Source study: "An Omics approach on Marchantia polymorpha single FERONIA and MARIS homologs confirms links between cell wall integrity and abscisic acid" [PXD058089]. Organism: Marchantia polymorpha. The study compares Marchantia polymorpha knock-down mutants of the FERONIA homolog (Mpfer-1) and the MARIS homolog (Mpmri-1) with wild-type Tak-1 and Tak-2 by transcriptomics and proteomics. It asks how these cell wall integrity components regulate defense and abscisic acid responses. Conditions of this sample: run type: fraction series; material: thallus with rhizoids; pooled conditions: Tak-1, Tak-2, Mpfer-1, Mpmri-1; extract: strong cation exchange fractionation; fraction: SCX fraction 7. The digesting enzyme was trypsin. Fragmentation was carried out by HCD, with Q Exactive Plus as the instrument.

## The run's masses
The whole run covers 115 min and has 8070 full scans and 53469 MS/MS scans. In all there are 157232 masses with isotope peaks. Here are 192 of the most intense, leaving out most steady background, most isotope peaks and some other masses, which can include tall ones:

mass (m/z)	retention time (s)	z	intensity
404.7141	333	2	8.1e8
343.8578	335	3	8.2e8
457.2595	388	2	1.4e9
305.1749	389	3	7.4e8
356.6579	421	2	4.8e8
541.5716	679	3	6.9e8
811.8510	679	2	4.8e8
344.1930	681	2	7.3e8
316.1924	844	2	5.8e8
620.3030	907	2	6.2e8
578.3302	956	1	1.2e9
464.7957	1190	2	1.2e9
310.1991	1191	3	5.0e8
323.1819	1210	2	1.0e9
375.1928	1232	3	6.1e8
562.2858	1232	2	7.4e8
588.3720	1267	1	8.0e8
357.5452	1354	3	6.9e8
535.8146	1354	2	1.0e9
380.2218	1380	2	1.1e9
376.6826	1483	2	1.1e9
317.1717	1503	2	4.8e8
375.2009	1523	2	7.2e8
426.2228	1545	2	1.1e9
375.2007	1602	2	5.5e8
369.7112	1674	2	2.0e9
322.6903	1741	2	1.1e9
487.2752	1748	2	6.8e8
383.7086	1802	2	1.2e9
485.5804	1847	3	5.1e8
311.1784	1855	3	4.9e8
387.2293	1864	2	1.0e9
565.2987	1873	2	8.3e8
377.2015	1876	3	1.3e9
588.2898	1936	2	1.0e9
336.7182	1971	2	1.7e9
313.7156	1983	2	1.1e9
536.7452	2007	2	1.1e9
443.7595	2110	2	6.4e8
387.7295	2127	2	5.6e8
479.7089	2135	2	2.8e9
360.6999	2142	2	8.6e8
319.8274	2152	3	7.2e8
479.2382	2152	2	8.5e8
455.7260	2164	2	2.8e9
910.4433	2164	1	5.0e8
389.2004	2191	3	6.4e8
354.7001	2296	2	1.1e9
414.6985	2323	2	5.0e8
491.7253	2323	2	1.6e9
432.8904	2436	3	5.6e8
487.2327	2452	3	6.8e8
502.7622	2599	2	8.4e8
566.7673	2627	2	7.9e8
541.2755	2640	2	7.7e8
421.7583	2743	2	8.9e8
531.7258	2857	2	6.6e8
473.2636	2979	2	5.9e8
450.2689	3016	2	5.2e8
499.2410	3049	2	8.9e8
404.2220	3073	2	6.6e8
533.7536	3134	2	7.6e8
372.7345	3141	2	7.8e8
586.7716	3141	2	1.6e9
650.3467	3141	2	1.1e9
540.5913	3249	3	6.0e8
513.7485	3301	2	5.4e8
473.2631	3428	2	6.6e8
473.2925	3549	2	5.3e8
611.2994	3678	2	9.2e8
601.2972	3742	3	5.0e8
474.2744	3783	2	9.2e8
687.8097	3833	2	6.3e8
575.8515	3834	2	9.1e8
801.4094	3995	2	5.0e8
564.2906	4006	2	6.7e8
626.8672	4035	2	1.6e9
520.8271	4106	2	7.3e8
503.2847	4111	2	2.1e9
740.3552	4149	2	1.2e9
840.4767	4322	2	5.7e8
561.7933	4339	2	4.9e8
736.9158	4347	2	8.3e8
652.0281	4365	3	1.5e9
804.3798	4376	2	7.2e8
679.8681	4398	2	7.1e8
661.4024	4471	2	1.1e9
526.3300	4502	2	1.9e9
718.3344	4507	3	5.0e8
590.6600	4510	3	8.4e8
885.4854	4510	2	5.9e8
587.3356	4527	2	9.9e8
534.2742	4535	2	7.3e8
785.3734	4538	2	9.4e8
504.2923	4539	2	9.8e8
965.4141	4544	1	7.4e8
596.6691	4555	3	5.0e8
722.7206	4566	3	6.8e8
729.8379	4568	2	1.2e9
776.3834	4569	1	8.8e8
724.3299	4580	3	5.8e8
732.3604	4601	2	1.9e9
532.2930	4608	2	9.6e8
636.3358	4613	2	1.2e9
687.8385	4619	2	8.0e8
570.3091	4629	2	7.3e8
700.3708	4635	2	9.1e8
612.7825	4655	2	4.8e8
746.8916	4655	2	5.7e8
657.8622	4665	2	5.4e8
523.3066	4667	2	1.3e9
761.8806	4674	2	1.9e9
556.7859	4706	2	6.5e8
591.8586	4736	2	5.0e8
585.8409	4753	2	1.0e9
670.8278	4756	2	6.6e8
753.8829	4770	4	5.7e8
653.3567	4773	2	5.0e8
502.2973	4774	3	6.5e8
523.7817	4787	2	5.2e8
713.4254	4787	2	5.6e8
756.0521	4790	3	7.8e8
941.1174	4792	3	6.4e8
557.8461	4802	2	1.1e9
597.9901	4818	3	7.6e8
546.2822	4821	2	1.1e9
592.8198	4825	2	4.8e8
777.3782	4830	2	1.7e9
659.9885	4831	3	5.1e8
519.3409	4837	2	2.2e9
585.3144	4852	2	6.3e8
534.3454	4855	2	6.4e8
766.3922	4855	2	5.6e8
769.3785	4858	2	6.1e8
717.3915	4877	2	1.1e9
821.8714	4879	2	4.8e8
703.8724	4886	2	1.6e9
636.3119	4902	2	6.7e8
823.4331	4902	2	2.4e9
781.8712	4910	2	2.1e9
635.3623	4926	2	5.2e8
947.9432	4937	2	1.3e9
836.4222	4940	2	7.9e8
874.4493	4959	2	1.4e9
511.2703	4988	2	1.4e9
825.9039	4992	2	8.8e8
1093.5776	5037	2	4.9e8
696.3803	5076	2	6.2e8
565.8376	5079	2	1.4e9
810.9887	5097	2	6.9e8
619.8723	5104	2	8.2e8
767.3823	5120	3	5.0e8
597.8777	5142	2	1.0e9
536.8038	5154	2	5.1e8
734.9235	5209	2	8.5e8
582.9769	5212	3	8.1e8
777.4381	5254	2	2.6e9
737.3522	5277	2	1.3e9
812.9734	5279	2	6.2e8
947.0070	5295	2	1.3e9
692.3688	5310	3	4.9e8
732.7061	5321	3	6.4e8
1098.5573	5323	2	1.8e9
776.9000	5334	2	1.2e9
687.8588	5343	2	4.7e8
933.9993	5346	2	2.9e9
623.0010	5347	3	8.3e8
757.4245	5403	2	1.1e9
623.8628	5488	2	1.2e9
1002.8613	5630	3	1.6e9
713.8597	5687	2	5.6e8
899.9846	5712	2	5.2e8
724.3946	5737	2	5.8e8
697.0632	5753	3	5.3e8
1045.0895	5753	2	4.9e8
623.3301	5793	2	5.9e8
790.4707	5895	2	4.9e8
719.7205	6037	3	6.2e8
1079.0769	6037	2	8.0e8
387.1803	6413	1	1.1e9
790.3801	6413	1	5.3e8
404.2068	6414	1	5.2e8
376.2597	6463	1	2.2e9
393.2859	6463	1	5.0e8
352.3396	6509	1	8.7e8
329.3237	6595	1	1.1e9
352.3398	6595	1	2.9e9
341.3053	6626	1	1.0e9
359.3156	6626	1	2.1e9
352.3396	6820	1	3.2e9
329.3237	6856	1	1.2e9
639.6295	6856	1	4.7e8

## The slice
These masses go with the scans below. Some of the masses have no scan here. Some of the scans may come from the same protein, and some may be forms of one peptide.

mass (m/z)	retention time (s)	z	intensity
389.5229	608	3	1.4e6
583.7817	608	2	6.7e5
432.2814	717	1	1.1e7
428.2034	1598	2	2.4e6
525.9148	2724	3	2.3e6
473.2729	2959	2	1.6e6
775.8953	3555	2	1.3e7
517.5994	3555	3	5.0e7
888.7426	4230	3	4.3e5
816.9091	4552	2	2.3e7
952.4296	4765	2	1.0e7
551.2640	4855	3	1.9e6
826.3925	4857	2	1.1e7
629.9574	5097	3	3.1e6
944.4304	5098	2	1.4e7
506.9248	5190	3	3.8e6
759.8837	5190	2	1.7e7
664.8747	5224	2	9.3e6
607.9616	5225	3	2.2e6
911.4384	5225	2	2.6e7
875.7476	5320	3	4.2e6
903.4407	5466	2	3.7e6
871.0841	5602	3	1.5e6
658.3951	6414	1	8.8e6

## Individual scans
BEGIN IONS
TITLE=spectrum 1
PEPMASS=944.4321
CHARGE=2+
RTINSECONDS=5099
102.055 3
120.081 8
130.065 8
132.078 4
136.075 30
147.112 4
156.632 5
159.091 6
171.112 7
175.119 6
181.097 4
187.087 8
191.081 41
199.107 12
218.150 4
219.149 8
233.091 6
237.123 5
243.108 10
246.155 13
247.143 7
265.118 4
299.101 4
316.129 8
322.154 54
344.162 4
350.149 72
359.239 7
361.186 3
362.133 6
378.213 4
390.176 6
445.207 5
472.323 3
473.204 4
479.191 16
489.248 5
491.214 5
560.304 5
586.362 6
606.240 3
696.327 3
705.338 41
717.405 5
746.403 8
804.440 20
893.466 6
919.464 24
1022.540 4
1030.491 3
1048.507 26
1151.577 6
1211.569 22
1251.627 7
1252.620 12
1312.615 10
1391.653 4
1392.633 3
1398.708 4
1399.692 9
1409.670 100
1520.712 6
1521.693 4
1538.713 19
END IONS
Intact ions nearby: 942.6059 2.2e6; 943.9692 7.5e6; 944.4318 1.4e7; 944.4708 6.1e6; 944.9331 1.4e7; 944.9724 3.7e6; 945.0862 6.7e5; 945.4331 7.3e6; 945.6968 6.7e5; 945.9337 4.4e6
Annotated peaks:
102.055  imm(E)
136.075  imm(Y)
159.091  imm(W)
171.112  internal-PT-CO
175.119  y1
181.097  internal-PT-H2O
199.107  internal-PT
237.123  internal-TY-CO
246.155  y2
265.118  internal-TY
316.129  internal-WE
322.154  a2
350.149  b2
359.239  y3
472.323  y4
479.191  b3
491.214  internal-EPTY
586.362  y5
606.240  internal-PTYED
696.327  y12-H2O^2+
705.338  y12^2+
717.405  y6
804.440  y7
919.464  y8
1030.491  y9-H2O
1048.507  y9
1211.569  y10
1312.615  y11
1391.653  y12-H2O
1392.633  y12-NH3
1409.670  y12
1520.712  y13-H2O
1521.693  y13-NH3
1538.713  y13
Peptide matches:
- YWEPTYEDSMNLIAR (prob. 0.99)
Likely co-fragmented peptide: VFNQFTEQFSVNDLAK (2+, m/z 943.97): y1 147.112, y2 218.150, b2 247.143, b3 361.186, b4 489.248, y5 560.304, y7 746.403, y8 893.466

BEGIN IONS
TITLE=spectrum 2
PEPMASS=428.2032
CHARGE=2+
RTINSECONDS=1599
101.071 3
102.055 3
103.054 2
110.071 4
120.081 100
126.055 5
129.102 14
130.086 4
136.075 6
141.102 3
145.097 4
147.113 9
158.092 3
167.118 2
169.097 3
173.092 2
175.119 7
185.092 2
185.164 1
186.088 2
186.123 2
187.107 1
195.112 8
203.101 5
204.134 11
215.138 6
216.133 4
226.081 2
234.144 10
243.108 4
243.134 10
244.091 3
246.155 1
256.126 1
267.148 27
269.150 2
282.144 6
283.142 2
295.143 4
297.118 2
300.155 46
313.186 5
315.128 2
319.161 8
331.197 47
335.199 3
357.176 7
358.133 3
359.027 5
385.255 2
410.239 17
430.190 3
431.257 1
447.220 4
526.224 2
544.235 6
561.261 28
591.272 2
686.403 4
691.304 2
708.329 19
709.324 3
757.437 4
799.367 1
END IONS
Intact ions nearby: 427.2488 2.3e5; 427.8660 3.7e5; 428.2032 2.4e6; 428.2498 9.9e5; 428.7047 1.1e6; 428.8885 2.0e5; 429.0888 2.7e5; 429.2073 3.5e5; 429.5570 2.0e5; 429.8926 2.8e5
Annotated peaks:
101.071  imm(Q)
120.081  imm(F)
129.102  y1-H2O
130.086  y1-NH3
147.113  y1
186.123  y2-H2O
187.107  y2-NH3
204.134  y2
243.108  internal-NQ
244.091  internal-QD
267.148  a2
295.143  b2
319.161  y3
358.133  internal-NQD
430.190  y4-NH3
447.220  y4
544.235  y5-NH3
561.261  y5
691.304  y6-NH3
708.329  y6
Peptide matches:
- FFNQDGK (prob. 0.99)

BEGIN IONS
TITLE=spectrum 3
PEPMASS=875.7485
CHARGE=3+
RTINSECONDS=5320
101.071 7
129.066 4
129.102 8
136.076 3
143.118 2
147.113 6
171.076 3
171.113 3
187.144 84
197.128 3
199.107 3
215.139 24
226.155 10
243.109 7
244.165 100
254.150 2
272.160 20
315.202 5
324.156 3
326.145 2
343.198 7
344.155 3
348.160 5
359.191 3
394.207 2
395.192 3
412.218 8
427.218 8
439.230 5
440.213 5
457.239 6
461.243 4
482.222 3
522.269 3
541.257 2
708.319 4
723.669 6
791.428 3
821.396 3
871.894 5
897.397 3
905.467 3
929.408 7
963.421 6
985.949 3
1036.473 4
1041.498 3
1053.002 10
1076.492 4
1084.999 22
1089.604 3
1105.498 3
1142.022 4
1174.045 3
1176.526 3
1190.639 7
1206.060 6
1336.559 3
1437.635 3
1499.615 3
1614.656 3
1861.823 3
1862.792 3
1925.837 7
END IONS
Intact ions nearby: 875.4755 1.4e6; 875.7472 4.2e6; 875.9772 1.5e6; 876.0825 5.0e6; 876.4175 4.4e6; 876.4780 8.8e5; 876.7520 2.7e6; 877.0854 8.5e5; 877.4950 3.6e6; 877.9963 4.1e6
Annotated peaks:
101.071  internal-GA-CO
129.066  internal-GA
129.102  y1-H2O
136.076  imm(Y)
143.118  internal-IG-CO
147.113  y1
171.113  internal-IG
187.144  a2
197.128  b2-H2O
199.107  internal-PT
215.139  b2
226.155  y2-H2O
243.109  internal-GAN
244.165  y2
254.150  b3-H2O
272.160  b3
315.202  a4
343.198  b4
359.191  y3
427.218  internal-PTLD
439.230  b5-H2O
440.213  b5-NH3
457.239  b5
708.319  y6
821.396  y7
871.894  y15^2+
929.408  y16^2+
985.949  y17^2+
1036.473  y18^2+
1041.498  y9-CH4SO
1053.002  y19-CH4SO^2+
1076.492  y19-NH3^2+
1084.999  y19^2+
1105.498  y9
1142.022  y20^2+
1174.045  y22-CH4SO^2+
1176.526  y10
1206.060  y22^2+
1437.635  y12
Peptide matches:
- TIGANPTLDYAANFAHM[Oxidation]LGYEDPK (prob. 0.99)
Likely co-fragmented peptide: SLM[Oxidation]LVTALNPVIGYDK (2+, m/z 875.48): b3 348.160, b4 461.243, y4 482.222, y7 791.428, y8 905.467, y11 1190.639

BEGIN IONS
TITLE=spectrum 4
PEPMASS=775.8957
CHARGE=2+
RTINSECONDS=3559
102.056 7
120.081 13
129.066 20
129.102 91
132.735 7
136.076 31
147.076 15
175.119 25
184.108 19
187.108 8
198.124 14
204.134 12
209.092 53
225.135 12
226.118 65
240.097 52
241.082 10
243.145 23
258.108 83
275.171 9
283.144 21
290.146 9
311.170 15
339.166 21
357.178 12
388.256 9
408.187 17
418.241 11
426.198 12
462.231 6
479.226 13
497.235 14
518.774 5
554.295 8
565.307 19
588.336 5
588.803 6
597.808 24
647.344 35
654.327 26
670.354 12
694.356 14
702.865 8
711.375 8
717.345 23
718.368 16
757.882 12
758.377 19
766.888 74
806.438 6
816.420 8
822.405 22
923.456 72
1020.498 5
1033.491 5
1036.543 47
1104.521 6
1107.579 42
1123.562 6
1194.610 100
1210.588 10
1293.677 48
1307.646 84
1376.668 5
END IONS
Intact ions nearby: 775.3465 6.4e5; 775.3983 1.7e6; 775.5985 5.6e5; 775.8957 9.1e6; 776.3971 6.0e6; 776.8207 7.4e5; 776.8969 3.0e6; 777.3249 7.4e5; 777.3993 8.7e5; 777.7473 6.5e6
Annotated peaks:
102.056  a1
120.081  imm(F)
175.119  y1
187.108  internal-VS
240.097  b2-H2O
241.082  b2-NH3
258.108  b2
290.146  y2
339.166  b3-H2O
357.178  b3
418.241  y3
426.198  b4-H2O
462.231  y7^2+
497.235  b5-H2O
518.774  y8^2+
554.295  y9^2+
565.307  y4
588.803  y10-H2O^2+
597.808  y10^2+
647.344  y11^2+
694.356  y5
702.865  y12-NH3^2+
711.375  y12^2+
766.888  p-H2O^2+
822.405  y6
923.456  y7
1036.543  y8
1107.579  y9
1194.610  y10
1293.677  y11
1376.668  b12
Peptide matches:
- EQVSALTQEFKDR (prob. 0.99)

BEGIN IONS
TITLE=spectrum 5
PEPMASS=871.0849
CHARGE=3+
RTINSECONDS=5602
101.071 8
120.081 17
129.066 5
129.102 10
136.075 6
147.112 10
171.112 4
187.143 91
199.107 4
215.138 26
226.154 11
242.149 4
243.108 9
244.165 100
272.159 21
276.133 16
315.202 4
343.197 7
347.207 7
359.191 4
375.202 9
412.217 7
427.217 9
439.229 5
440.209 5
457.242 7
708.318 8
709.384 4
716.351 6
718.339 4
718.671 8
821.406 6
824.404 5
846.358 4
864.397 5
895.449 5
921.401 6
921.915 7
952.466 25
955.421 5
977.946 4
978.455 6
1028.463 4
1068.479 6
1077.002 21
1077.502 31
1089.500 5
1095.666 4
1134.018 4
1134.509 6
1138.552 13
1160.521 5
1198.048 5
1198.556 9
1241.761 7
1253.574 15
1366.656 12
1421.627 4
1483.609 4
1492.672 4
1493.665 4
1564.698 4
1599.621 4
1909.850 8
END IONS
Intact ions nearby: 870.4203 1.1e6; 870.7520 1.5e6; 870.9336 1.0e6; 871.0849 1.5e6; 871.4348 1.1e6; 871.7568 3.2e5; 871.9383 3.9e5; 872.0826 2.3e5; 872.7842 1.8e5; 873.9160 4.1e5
Annotated peaks:
101.071  internal-GA-CO
120.081  imm(F)
129.066  internal-GA
129.102  y1-H2O
136.075  imm(Y)
147.112  y1
171.112  internal-IG
187.143  a2
199.107  internal-PT
215.138  b2
226.154  y2-H2O
242.149  internal-IGA
243.108  internal-GAN
244.165  y2
272.159  b3
315.202  a4
343.197  b4
359.191  y3
427.217  internal-PTLD
439.229  b5-H2O
440.209  b5-NH3
457.242  b5
708.318  y6
821.406  y7
864.397  p-H2O^3+
921.401  y16^2+
977.946  y17^2+
978.455  y17^2+ isotope
1028.463  y18^2+
1068.479  y19-NH3^2+
1077.002  y19^2+
1077.502  y19^2+ isotope
1089.500  y9
1134.018  y20^2+
1134.509  y20^2+ isotope
1160.521  y10
1198.048  y22^2+
1198.556  y22^2+ isotope
1421.627  y12
1492.672  y13
1493.665  y13 isotope
Peptide matches:
- TIGANPTLDYAANFAHMLGYEDPK with an M+2 precursor (prob. 0.99)

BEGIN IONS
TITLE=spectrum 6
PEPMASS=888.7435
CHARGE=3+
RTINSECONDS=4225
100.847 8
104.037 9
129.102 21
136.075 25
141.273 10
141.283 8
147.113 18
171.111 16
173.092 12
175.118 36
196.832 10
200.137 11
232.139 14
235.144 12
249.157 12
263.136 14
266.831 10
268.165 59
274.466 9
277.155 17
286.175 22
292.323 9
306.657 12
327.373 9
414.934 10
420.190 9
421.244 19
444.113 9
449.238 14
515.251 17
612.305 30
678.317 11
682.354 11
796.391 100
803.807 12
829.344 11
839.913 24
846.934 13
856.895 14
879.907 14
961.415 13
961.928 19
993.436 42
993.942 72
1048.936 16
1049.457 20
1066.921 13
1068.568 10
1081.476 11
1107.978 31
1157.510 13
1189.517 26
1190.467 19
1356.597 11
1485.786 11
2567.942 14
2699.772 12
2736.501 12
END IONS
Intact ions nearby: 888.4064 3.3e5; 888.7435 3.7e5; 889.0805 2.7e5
Annotated peaks: nothing assigned
Peptide matches: no reliable match

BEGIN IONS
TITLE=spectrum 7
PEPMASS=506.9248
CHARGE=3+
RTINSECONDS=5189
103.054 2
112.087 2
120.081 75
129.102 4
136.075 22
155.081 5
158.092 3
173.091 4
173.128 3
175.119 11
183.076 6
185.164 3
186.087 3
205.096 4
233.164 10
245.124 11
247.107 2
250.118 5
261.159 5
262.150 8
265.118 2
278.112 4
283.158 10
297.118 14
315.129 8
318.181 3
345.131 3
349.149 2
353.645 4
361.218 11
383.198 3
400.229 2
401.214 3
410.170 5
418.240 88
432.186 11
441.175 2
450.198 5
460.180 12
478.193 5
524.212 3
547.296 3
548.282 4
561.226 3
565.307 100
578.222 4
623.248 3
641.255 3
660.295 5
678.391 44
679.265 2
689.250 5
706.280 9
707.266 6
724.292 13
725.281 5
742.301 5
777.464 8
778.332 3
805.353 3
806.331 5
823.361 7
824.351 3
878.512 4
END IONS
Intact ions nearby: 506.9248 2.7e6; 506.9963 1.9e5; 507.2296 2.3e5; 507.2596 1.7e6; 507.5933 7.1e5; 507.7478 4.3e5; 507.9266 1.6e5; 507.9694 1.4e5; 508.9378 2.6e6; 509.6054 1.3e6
Annotated peaks:
112.087  imm(R-NH3)
120.081  imm(F)
136.075  imm(Y)
158.092  y1-NH3
173.091  a2
175.119  y1
183.076  b2-H2O
186.087  internal-AN
205.096  internal-FG
233.164  internal-LF-CO
245.124  y2-NH3
247.107  internal-YT-H2O
250.118  internal-NY-CO
261.159  internal-LF
262.150  y2
265.118  internal-YT
278.112  internal-NY
283.158  y5^2+
297.118  b3-H2O
315.129  b3
318.181  internal-LFG
349.149  internal-ANY
361.218  y3
400.229  y4-H2O
401.214  y4-NH3
418.240  y4
441.175  internal-NYY
450.198  a4
460.180  b4-H2O
478.193  b4
547.296  y5-H2O
548.282  y5-NH3
565.307  y5
623.248  b5-H2O
641.255  b5
678.391  y6
724.292  b6-H2O
725.281  b6-NH3
742.301  b6
777.464  y7
823.361  b7-H2O
824.351  b7-NH3
878.512  y8
Peptide matches:
- EANYYTVLFGVSR (prob. 0.99)

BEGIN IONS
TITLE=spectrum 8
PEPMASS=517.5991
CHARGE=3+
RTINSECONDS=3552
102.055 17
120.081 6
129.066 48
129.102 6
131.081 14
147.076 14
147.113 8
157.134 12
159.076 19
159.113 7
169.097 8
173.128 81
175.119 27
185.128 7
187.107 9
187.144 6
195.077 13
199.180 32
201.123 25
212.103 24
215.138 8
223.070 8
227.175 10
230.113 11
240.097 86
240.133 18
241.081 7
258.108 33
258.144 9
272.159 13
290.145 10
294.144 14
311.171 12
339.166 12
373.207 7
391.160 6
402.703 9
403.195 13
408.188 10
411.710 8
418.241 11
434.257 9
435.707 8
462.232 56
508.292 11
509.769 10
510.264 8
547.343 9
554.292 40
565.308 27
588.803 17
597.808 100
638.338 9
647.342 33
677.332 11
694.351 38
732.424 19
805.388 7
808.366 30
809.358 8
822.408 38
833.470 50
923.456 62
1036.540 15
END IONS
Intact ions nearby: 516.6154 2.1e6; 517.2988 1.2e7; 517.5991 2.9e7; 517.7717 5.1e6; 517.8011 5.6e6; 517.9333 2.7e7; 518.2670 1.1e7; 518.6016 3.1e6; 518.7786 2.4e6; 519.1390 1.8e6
Same neutral mass as scan 4, at another charge and at about the same time. The peaks in common include that scan's y5, y6, y7, y7^2+, y8, y9^2+, y10^2+ and y11^2+.
Annotated peaks:
102.055  a1
120.081  imm(F)
131.081  internal-SA-CO
157.134  internal-AL-CO
159.076  internal-SA
159.113  internal-VS-CO
169.097  internal-VS-H2O
175.119  y1
185.128  internal-AL
187.107  internal-VS
187.144  internal-LT-CO
215.138  internal-LT
230.113  a2
240.097  b2-H2O
240.133  internal-VSA-H2O
241.081  b2-NH3
258.108  b2
258.144  internal-VSA
272.159  internal-SAL
290.145  y2
339.166  b3-H2O
373.207  internal-SALT
402.703  y6-H2O^2+
403.195  y6-NH3^2+
411.710  y6^2+
418.241  y3
462.232  y7^2+
509.769  y8-H2O^2+
510.264  y8-NH3^2+
554.292  y9^2+
565.308  y4
588.803  y10-H2O^2+
597.808  y10^2+
638.338  y11-H2O^2+
647.342  y11^2+
694.351  y5
805.388  y6-NH3
822.408  y6
923.456  y7
1036.540  y8
Peptide matches:
- EQVSALTQEFKDR (prob. 0.99)
Likely co-fragmented peptide: SLTGQLSSLK (2+, m/z 517.30): y1 147.113, b2 201.123, y4 434.257, y5 547.343, y7 732.424, y8 833.470

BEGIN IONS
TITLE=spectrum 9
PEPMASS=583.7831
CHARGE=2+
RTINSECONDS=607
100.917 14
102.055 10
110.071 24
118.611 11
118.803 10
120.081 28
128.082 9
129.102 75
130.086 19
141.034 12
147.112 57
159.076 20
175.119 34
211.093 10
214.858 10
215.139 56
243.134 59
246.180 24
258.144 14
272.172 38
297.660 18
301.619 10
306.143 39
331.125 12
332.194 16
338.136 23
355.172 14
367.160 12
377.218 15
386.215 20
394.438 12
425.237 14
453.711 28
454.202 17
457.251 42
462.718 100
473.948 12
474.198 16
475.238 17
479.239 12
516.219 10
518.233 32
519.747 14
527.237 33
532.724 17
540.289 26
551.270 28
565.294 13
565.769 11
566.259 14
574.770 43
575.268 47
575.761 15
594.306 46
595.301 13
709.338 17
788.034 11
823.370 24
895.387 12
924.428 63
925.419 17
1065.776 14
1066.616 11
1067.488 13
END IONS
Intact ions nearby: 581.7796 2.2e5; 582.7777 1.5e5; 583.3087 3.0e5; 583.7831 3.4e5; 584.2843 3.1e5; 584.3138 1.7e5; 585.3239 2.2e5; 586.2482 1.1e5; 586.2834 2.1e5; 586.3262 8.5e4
Annotated peaks:
102.055  imm(E)
110.071  imm(H)
175.119  y1
215.139  a2
243.134  b2
272.172  y2
297.660  y5^2+
331.125  internal-TND
355.172  y6^2+
386.215  y3
453.711  y8-H2O^2+
454.202  y8-NH3^2+
457.251  y4
462.718  y8^2+
518.233  y9-H2O^2+
527.237  y9^2+
574.770  p-H2O^2+
575.268  p-NH3^2+
594.306  y5
709.338  y6
895.387  b8
924.428  y8
Peptide matches:
- LETNDHANPR (prob. 0.99)

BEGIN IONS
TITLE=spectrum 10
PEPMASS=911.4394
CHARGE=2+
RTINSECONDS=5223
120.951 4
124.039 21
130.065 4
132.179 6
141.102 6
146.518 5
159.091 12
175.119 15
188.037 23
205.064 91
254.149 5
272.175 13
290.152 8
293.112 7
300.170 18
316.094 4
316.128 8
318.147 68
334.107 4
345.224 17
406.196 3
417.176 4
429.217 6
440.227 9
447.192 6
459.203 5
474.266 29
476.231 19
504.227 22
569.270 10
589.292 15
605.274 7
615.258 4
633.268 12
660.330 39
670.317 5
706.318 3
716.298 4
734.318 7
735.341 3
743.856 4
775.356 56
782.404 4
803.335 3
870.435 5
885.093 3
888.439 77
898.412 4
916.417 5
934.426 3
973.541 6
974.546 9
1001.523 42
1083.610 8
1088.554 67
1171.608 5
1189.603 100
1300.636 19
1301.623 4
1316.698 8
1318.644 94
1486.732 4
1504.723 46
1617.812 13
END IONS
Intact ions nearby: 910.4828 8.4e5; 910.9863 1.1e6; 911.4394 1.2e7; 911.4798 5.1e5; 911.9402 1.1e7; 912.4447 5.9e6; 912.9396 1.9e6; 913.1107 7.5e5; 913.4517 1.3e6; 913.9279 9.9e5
Annotated peaks:
159.091  imm(W)
175.119  y1
205.064  b2
254.149  b3-CH4SO
272.175  internal-LW-CO
290.152  a3
300.170  internal-LW
316.128  internal-WE
318.147  b3
345.224  y3
417.176  internal-WET
440.227  b4-CH4SO
474.266  y4
476.231  a4
504.227  b4
569.270  b5-CH4SO
589.292  y5
605.274  a5
615.258  b5-H2O
633.268  b5
660.330  y6
670.317  b6-CH4SO
706.318  a6
716.298  b6-H2O
734.318  b6
743.856  y13-H2O^2+
775.356  y7
803.335  b7-H2O
870.435  y8-H2O
888.439  y8
916.417  b8-H2O
934.426  b8
1001.523  y9
1088.554  y10
1189.603  y11
1300.636  y12-H2O
1301.623  y12-NH3
1318.644  y12
1504.723  y13
1617.812  y14
Peptide matches:
- GM[Oxidation]LWETSLLDADEGIR (prob. 0.99)

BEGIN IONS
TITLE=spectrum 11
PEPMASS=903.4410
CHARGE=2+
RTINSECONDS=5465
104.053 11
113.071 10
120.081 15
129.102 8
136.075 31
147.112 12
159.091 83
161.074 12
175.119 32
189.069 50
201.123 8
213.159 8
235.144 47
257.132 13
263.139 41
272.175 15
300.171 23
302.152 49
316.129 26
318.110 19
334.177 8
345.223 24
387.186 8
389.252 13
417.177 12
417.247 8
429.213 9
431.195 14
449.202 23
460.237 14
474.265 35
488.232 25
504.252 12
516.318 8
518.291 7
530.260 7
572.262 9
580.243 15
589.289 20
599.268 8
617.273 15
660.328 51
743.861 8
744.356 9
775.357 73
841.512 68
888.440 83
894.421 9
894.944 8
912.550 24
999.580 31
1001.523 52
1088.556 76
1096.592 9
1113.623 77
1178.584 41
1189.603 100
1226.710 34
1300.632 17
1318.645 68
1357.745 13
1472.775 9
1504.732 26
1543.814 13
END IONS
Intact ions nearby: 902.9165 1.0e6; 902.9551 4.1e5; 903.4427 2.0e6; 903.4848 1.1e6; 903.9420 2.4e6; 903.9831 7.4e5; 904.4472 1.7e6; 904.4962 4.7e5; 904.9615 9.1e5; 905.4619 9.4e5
Against scan 10, the neutral mass is about 16.00 Da lighter. Recurring here: that scan's y6, y7, y8, y9, y10, y11, y12 and y13. Shifted by that mass: that scan's b2 to 189.069, b3 to 302.152, b4 to 488.232, b5 to 617.273.
Annotated peaks:
104.053  imm(M)
159.091  imm(W)
161.074  a2
175.119  y1
189.069  b2
201.123  internal-SL
272.175  internal-LW-CO
300.171  internal-LW
302.152  b3
316.129  internal-WE
345.223  y3
417.177  internal-WET
429.213  internal-LWE
460.237  a4
474.265  y4
488.232  b4
530.260  internal-LWET
572.262  y5-NH3
589.289  y5
599.268  b5-H2O
617.273  b5
660.328  y6
743.861  y13-H2O^2+
744.356  y13-NH3^2+
775.357  y7
888.440  y8
1001.523  y9
1088.556  y10
1189.603  y11
1300.632  y12-H2O
1318.645  y12
1504.732  y13
Peptide matches:
- GMLWETSLLDADEGIR (prob. 0.99)
Likely co-fragmented peptide: YVADMINSAPLLETLR (2+, m/z 903.48): b2 263.139, b3 334.177, y3 389.252, b4 449.202, y4 518.291, b5 580.243, y7 841.512, y8 912.550, y9 999.580, y10 1113.623, y11 1226.710, y12 1357.745, y13 1472.775, y14 1543.814

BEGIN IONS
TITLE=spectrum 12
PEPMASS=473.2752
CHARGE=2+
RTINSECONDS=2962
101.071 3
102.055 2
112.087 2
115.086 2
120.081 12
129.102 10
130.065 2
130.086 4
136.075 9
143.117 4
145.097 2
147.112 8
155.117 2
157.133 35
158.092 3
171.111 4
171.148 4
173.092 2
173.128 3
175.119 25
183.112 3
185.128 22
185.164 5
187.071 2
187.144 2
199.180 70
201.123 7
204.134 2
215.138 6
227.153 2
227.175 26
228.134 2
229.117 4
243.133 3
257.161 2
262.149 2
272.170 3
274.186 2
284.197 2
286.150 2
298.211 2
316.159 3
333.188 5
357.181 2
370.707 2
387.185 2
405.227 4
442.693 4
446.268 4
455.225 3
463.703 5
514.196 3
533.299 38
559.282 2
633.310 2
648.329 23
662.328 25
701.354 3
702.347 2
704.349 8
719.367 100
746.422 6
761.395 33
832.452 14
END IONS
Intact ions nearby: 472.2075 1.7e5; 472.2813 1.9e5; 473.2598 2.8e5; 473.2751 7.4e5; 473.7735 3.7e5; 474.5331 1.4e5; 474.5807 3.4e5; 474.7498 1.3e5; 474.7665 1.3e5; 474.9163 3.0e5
Annotated peaks:
112.087  imm(R-NH3)
158.092  y1-NH3
173.128  internal-SL-CO
175.119  y1
183.112  internal-SL-H2O
187.071  internal-AD
199.180  a2
201.123  internal-SL
227.175  b2
262.149  y2
298.211  b3
316.159  y3-NH3
333.188  y3
387.185  internal-LADS
446.268  y4
533.299  y5
648.329  y6
701.354  y7-H2O
702.347  y7-NH3
719.367  y7
832.452  y8
Peptide matches:
- LLADSLASR (prob. 0.90)
Likely co-fragmented peptide: ALVEQMVR (2+, m/z 473.26): b2 185.128, y2 274.186, b3 284.197, y3 405.227, y5 662.328, y6 761.395

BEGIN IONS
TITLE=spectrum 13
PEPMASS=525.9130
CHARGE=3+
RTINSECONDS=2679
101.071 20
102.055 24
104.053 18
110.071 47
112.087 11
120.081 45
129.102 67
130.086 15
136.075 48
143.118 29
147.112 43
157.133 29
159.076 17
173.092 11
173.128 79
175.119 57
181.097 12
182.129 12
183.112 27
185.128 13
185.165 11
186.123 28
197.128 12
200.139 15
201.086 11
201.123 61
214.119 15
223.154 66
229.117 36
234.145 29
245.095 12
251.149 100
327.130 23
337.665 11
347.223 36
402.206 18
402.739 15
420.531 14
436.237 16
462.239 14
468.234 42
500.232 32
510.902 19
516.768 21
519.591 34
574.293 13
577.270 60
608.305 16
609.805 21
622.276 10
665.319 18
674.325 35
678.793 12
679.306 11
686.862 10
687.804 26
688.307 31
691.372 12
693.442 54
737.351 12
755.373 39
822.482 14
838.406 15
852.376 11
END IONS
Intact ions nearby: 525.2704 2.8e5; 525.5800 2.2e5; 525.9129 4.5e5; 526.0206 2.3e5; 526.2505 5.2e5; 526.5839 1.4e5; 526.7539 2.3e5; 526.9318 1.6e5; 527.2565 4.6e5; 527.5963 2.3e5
Annotated peaks:
101.071  imm(Q)
104.053  imm(M)
110.071  imm(H)
120.081  imm(F)
129.102  y1-H2O
130.086  y1-NH3
147.112  y1
223.154  a2
234.145  y2
251.149  b2
327.130  internal-PND
337.665  b6^2+
462.239  b4
468.234  y8-CH4SO^2+
500.232  y8^2+
577.270  b5
608.305  y5
674.325  b6
691.372  y6-CH4SO
755.373  y6
838.406  y7-CH4SO
Peptide matches:
- HLPNDPM[Oxidation]FQM[Oxidation]VSK (prob. 0.99)

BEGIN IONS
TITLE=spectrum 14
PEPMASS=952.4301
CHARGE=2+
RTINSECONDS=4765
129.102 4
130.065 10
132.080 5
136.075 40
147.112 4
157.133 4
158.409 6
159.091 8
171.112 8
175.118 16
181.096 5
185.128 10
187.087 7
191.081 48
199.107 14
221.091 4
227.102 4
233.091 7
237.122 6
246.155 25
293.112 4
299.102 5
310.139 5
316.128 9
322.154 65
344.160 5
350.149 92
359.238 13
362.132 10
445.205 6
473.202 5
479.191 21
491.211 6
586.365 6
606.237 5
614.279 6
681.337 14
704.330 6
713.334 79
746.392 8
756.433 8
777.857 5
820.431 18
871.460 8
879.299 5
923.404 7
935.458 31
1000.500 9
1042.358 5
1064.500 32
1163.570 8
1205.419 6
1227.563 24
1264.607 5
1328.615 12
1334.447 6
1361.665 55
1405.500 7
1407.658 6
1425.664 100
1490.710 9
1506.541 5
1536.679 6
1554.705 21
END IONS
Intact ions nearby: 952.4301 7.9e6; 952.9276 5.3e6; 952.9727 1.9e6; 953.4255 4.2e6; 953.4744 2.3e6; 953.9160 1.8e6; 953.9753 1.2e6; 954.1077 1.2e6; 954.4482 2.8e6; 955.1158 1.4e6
Compared with scan 1, the neutral mass is about 16.00 Da heavier. Shared peaks include that scan's b2, b3, y1, y2, y3 and y5. Shifted by that mass: that scan's y7 to 820.431, y8 to 935.458, y9 to 1064.500, y10 to 1227.563, y11 to 1328.615.
Annotated peaks:
136.075  imm(Y)
157.133  internal-IA-CO
159.091  imm(W)
171.112  internal-PT-CO
175.118  y1
181.096  internal-PT-H2O
185.128  internal-IA
199.107  internal-PT
227.102  internal-EP
246.155  y2
293.112  internal-YE
316.128  internal-WE
322.154  a2
350.149  b2
359.238  y3
479.191  b3
491.211  internal-EPTY
586.365  y5
606.237  internal-PTYED
614.279  y10^2+
681.337  y12-CH4SO^2+
704.330  y12-H2O^2+
713.334  y12^2+
756.433  y7-CH4SO
777.857  y13^2+
820.431  y7
871.460  y8-CH4SO
935.458  y8
1000.500  y9-CH4SO
1064.500  y9
1163.570  y10-CH4SO
1227.563  y10
1264.607  y11-CH4SO
1328.615  y11
1361.665  y12-CH4SO
1407.658  y12-H2O
1425.664  y12
1490.710  y13-CH4SO
1554.705  y13
Peptide matches:
- YWEPTYEDSM[Oxidation]NLIAR (prob. 0.99)

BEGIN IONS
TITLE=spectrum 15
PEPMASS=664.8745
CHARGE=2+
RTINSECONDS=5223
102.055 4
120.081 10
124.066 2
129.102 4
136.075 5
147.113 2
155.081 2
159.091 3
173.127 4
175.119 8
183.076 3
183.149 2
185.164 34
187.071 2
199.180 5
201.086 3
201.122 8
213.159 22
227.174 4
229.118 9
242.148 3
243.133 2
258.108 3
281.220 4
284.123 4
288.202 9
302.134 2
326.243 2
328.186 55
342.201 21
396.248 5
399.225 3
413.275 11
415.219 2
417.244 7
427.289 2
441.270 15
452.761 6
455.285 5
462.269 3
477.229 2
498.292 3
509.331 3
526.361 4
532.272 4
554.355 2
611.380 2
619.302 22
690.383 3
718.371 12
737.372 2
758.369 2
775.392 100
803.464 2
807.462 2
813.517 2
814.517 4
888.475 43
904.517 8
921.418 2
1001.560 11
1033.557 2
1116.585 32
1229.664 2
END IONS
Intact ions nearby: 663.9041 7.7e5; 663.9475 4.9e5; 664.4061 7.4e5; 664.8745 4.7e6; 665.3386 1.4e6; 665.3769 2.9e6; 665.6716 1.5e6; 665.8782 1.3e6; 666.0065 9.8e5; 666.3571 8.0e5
Annotated peaks:
102.055  imm(E)
175.119  y1
185.164  a2
199.180  internal-LL-CO
201.122  internal-LD-CO
213.159  b2
227.174  internal-LL
229.118  internal-LD
243.133  internal-EL
284.123  internal-VSD-H2O
288.202  y2
302.134  internal-VSD
328.186  b3
342.201  internal-LDL
399.225  internal-DLLG
413.275  a4
417.244  y3
441.270  b4
455.285  internal-LDLL
526.361  a5
532.272  y4
554.355  b5
611.380  b6
619.302  y5
718.371  y6
758.369  y7-NH3
775.392  y7
888.475  y8
1001.560  y9
1116.585  y10
1229.664  y11
Peptide matches:
- VLDLLGVSDELR (prob. 0.99)

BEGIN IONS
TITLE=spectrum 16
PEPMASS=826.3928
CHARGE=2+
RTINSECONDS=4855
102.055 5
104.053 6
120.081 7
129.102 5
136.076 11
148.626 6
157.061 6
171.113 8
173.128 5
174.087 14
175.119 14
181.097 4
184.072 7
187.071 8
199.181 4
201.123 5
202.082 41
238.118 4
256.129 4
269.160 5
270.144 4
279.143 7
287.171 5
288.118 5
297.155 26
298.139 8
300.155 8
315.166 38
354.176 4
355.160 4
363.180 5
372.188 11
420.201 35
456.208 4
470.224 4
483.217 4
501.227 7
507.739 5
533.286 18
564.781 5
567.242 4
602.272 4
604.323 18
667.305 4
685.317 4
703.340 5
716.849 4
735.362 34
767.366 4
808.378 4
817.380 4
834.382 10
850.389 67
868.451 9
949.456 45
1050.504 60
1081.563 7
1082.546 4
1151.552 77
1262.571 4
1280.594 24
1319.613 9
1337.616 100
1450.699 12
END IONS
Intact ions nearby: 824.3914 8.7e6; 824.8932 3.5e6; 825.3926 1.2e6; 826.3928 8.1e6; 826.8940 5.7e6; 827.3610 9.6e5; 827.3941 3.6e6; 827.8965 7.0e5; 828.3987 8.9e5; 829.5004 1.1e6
Annotated peaks:
102.055  imm(E)
104.053  imm(M)
171.113  internal-LG
173.128  internal-SL-CO
174.087  a2
175.119  y1
184.072  b2-H2O
187.071  internal-GE
201.123  internal-SL
202.082  b2
287.171  a3
288.118  internal-GET
297.155  b3-H2O
298.139  b3-NH3
300.155  internal-LGE
315.166  b3
354.176  b4-H2O
355.160  b4-NH3
363.180  y3
372.188  b4
420.201  y4
483.217  b5-H2O
501.227  b5
533.286  y5
602.272  b6
604.323  y6
685.317  b7-H2O
716.849  y14-H2O^2+
735.362  y7
817.380  p-H2O^2+
850.389  y8
949.456  y9
1050.504  y10
1151.552  y11
1280.594  y12
1319.613  y13-H2O
1337.616  y13
1450.699  y14
Peptide matches:
- NSLGETTVDMAIGGMR (prob. 0.99)

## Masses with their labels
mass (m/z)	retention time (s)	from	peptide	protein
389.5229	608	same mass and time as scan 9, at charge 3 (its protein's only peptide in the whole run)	LETNDHANPR	Thioredoxin domain-containing protein (A0A176VFB1) (rests on one peptide)
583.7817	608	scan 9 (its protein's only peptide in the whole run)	LETNDHANPR	Thioredoxin domain-containing protein (A0A176VFB1) (rests on one peptide)
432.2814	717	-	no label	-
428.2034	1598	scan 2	FFNQDGK	FAD-binding domain-containing protein (A0A176WKP4)
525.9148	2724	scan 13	HLPNDPM[Oxidation]FQM[Oxidation]VSK	Citrate synthase (A0A176VS79)
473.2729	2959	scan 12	LLADSLASR	FAD-binding domain-containing protein (A0A176WKP4)
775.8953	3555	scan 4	EQVSALTQEFKDR	Citrate synthase (A0A176VS79)
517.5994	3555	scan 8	EQVSALTQEFKDR	Citrate synthase (A0A176VS79)
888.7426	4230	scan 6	no label	-
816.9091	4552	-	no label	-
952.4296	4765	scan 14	YWEPTYEDSM[Oxidation]NLIAR	Citrate synthase (A0A176VS79)
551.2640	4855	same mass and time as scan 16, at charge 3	NSLGETTVDMAIGGMR	Citrate synthase (A0A176VS79)
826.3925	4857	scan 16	NSLGETTVDMAIGGMR	Citrate synthase (A0A176VS79)
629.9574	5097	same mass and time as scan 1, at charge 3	YWEPTYEDSMNLIAR	Citrate synthase (A0A176VS79)
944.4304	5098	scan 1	YWEPTYEDSMNLIAR	Citrate synthase (A0A176VS79)
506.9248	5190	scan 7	EANYYTVLFGVSR	Citrate synthase (A0A176VS79)
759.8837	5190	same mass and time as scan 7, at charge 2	EANYYTVLFGVSR	Citrate synthase (A0A176VS79)
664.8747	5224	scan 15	VLDLLGVSDELR	FAD-binding domain-containing protein (A0A176WKP4)
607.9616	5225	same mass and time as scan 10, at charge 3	GM[Oxidation]LWETSLLDADEGIR	Citrate synthase (A0A176VS79)
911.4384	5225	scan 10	GM[Oxidation]LWETSLLDADEGIR	Citrate synthase (A0A176VS79)
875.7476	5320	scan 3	TIGANPTLDYAANFAHM[Oxidation]LGYEDPK	Citrate synthase (A0A176VS79)
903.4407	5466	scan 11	GMLWETSLLDADEGIR	Citrate synthase (A0A176VS79)
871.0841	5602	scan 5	TIGANPTLDYAANFAHMLGYEDPK with an M+2 precursor	Citrate synthase (A0A176VS79)
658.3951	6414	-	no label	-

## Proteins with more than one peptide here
- Scans 1, 3, 4, 5, 7, 8, 10, 11, 13, 14 and 16: 7 peptides of Citrate synthase (AXG93_4776s1100, A0A176VS79). These scans cover residues 56-71, 75-90, 130-142, 192-206, 224-247, 364-376 and 413-425 of its 468 residues.
- Scans 2, 12 and 15: 3 peptides of FAD-binding domain-containing protein (AXG93_3105s1100, A0A176WKP4). These scans cover residues 154-165, 176-182 and 206-214 of its 513 residues.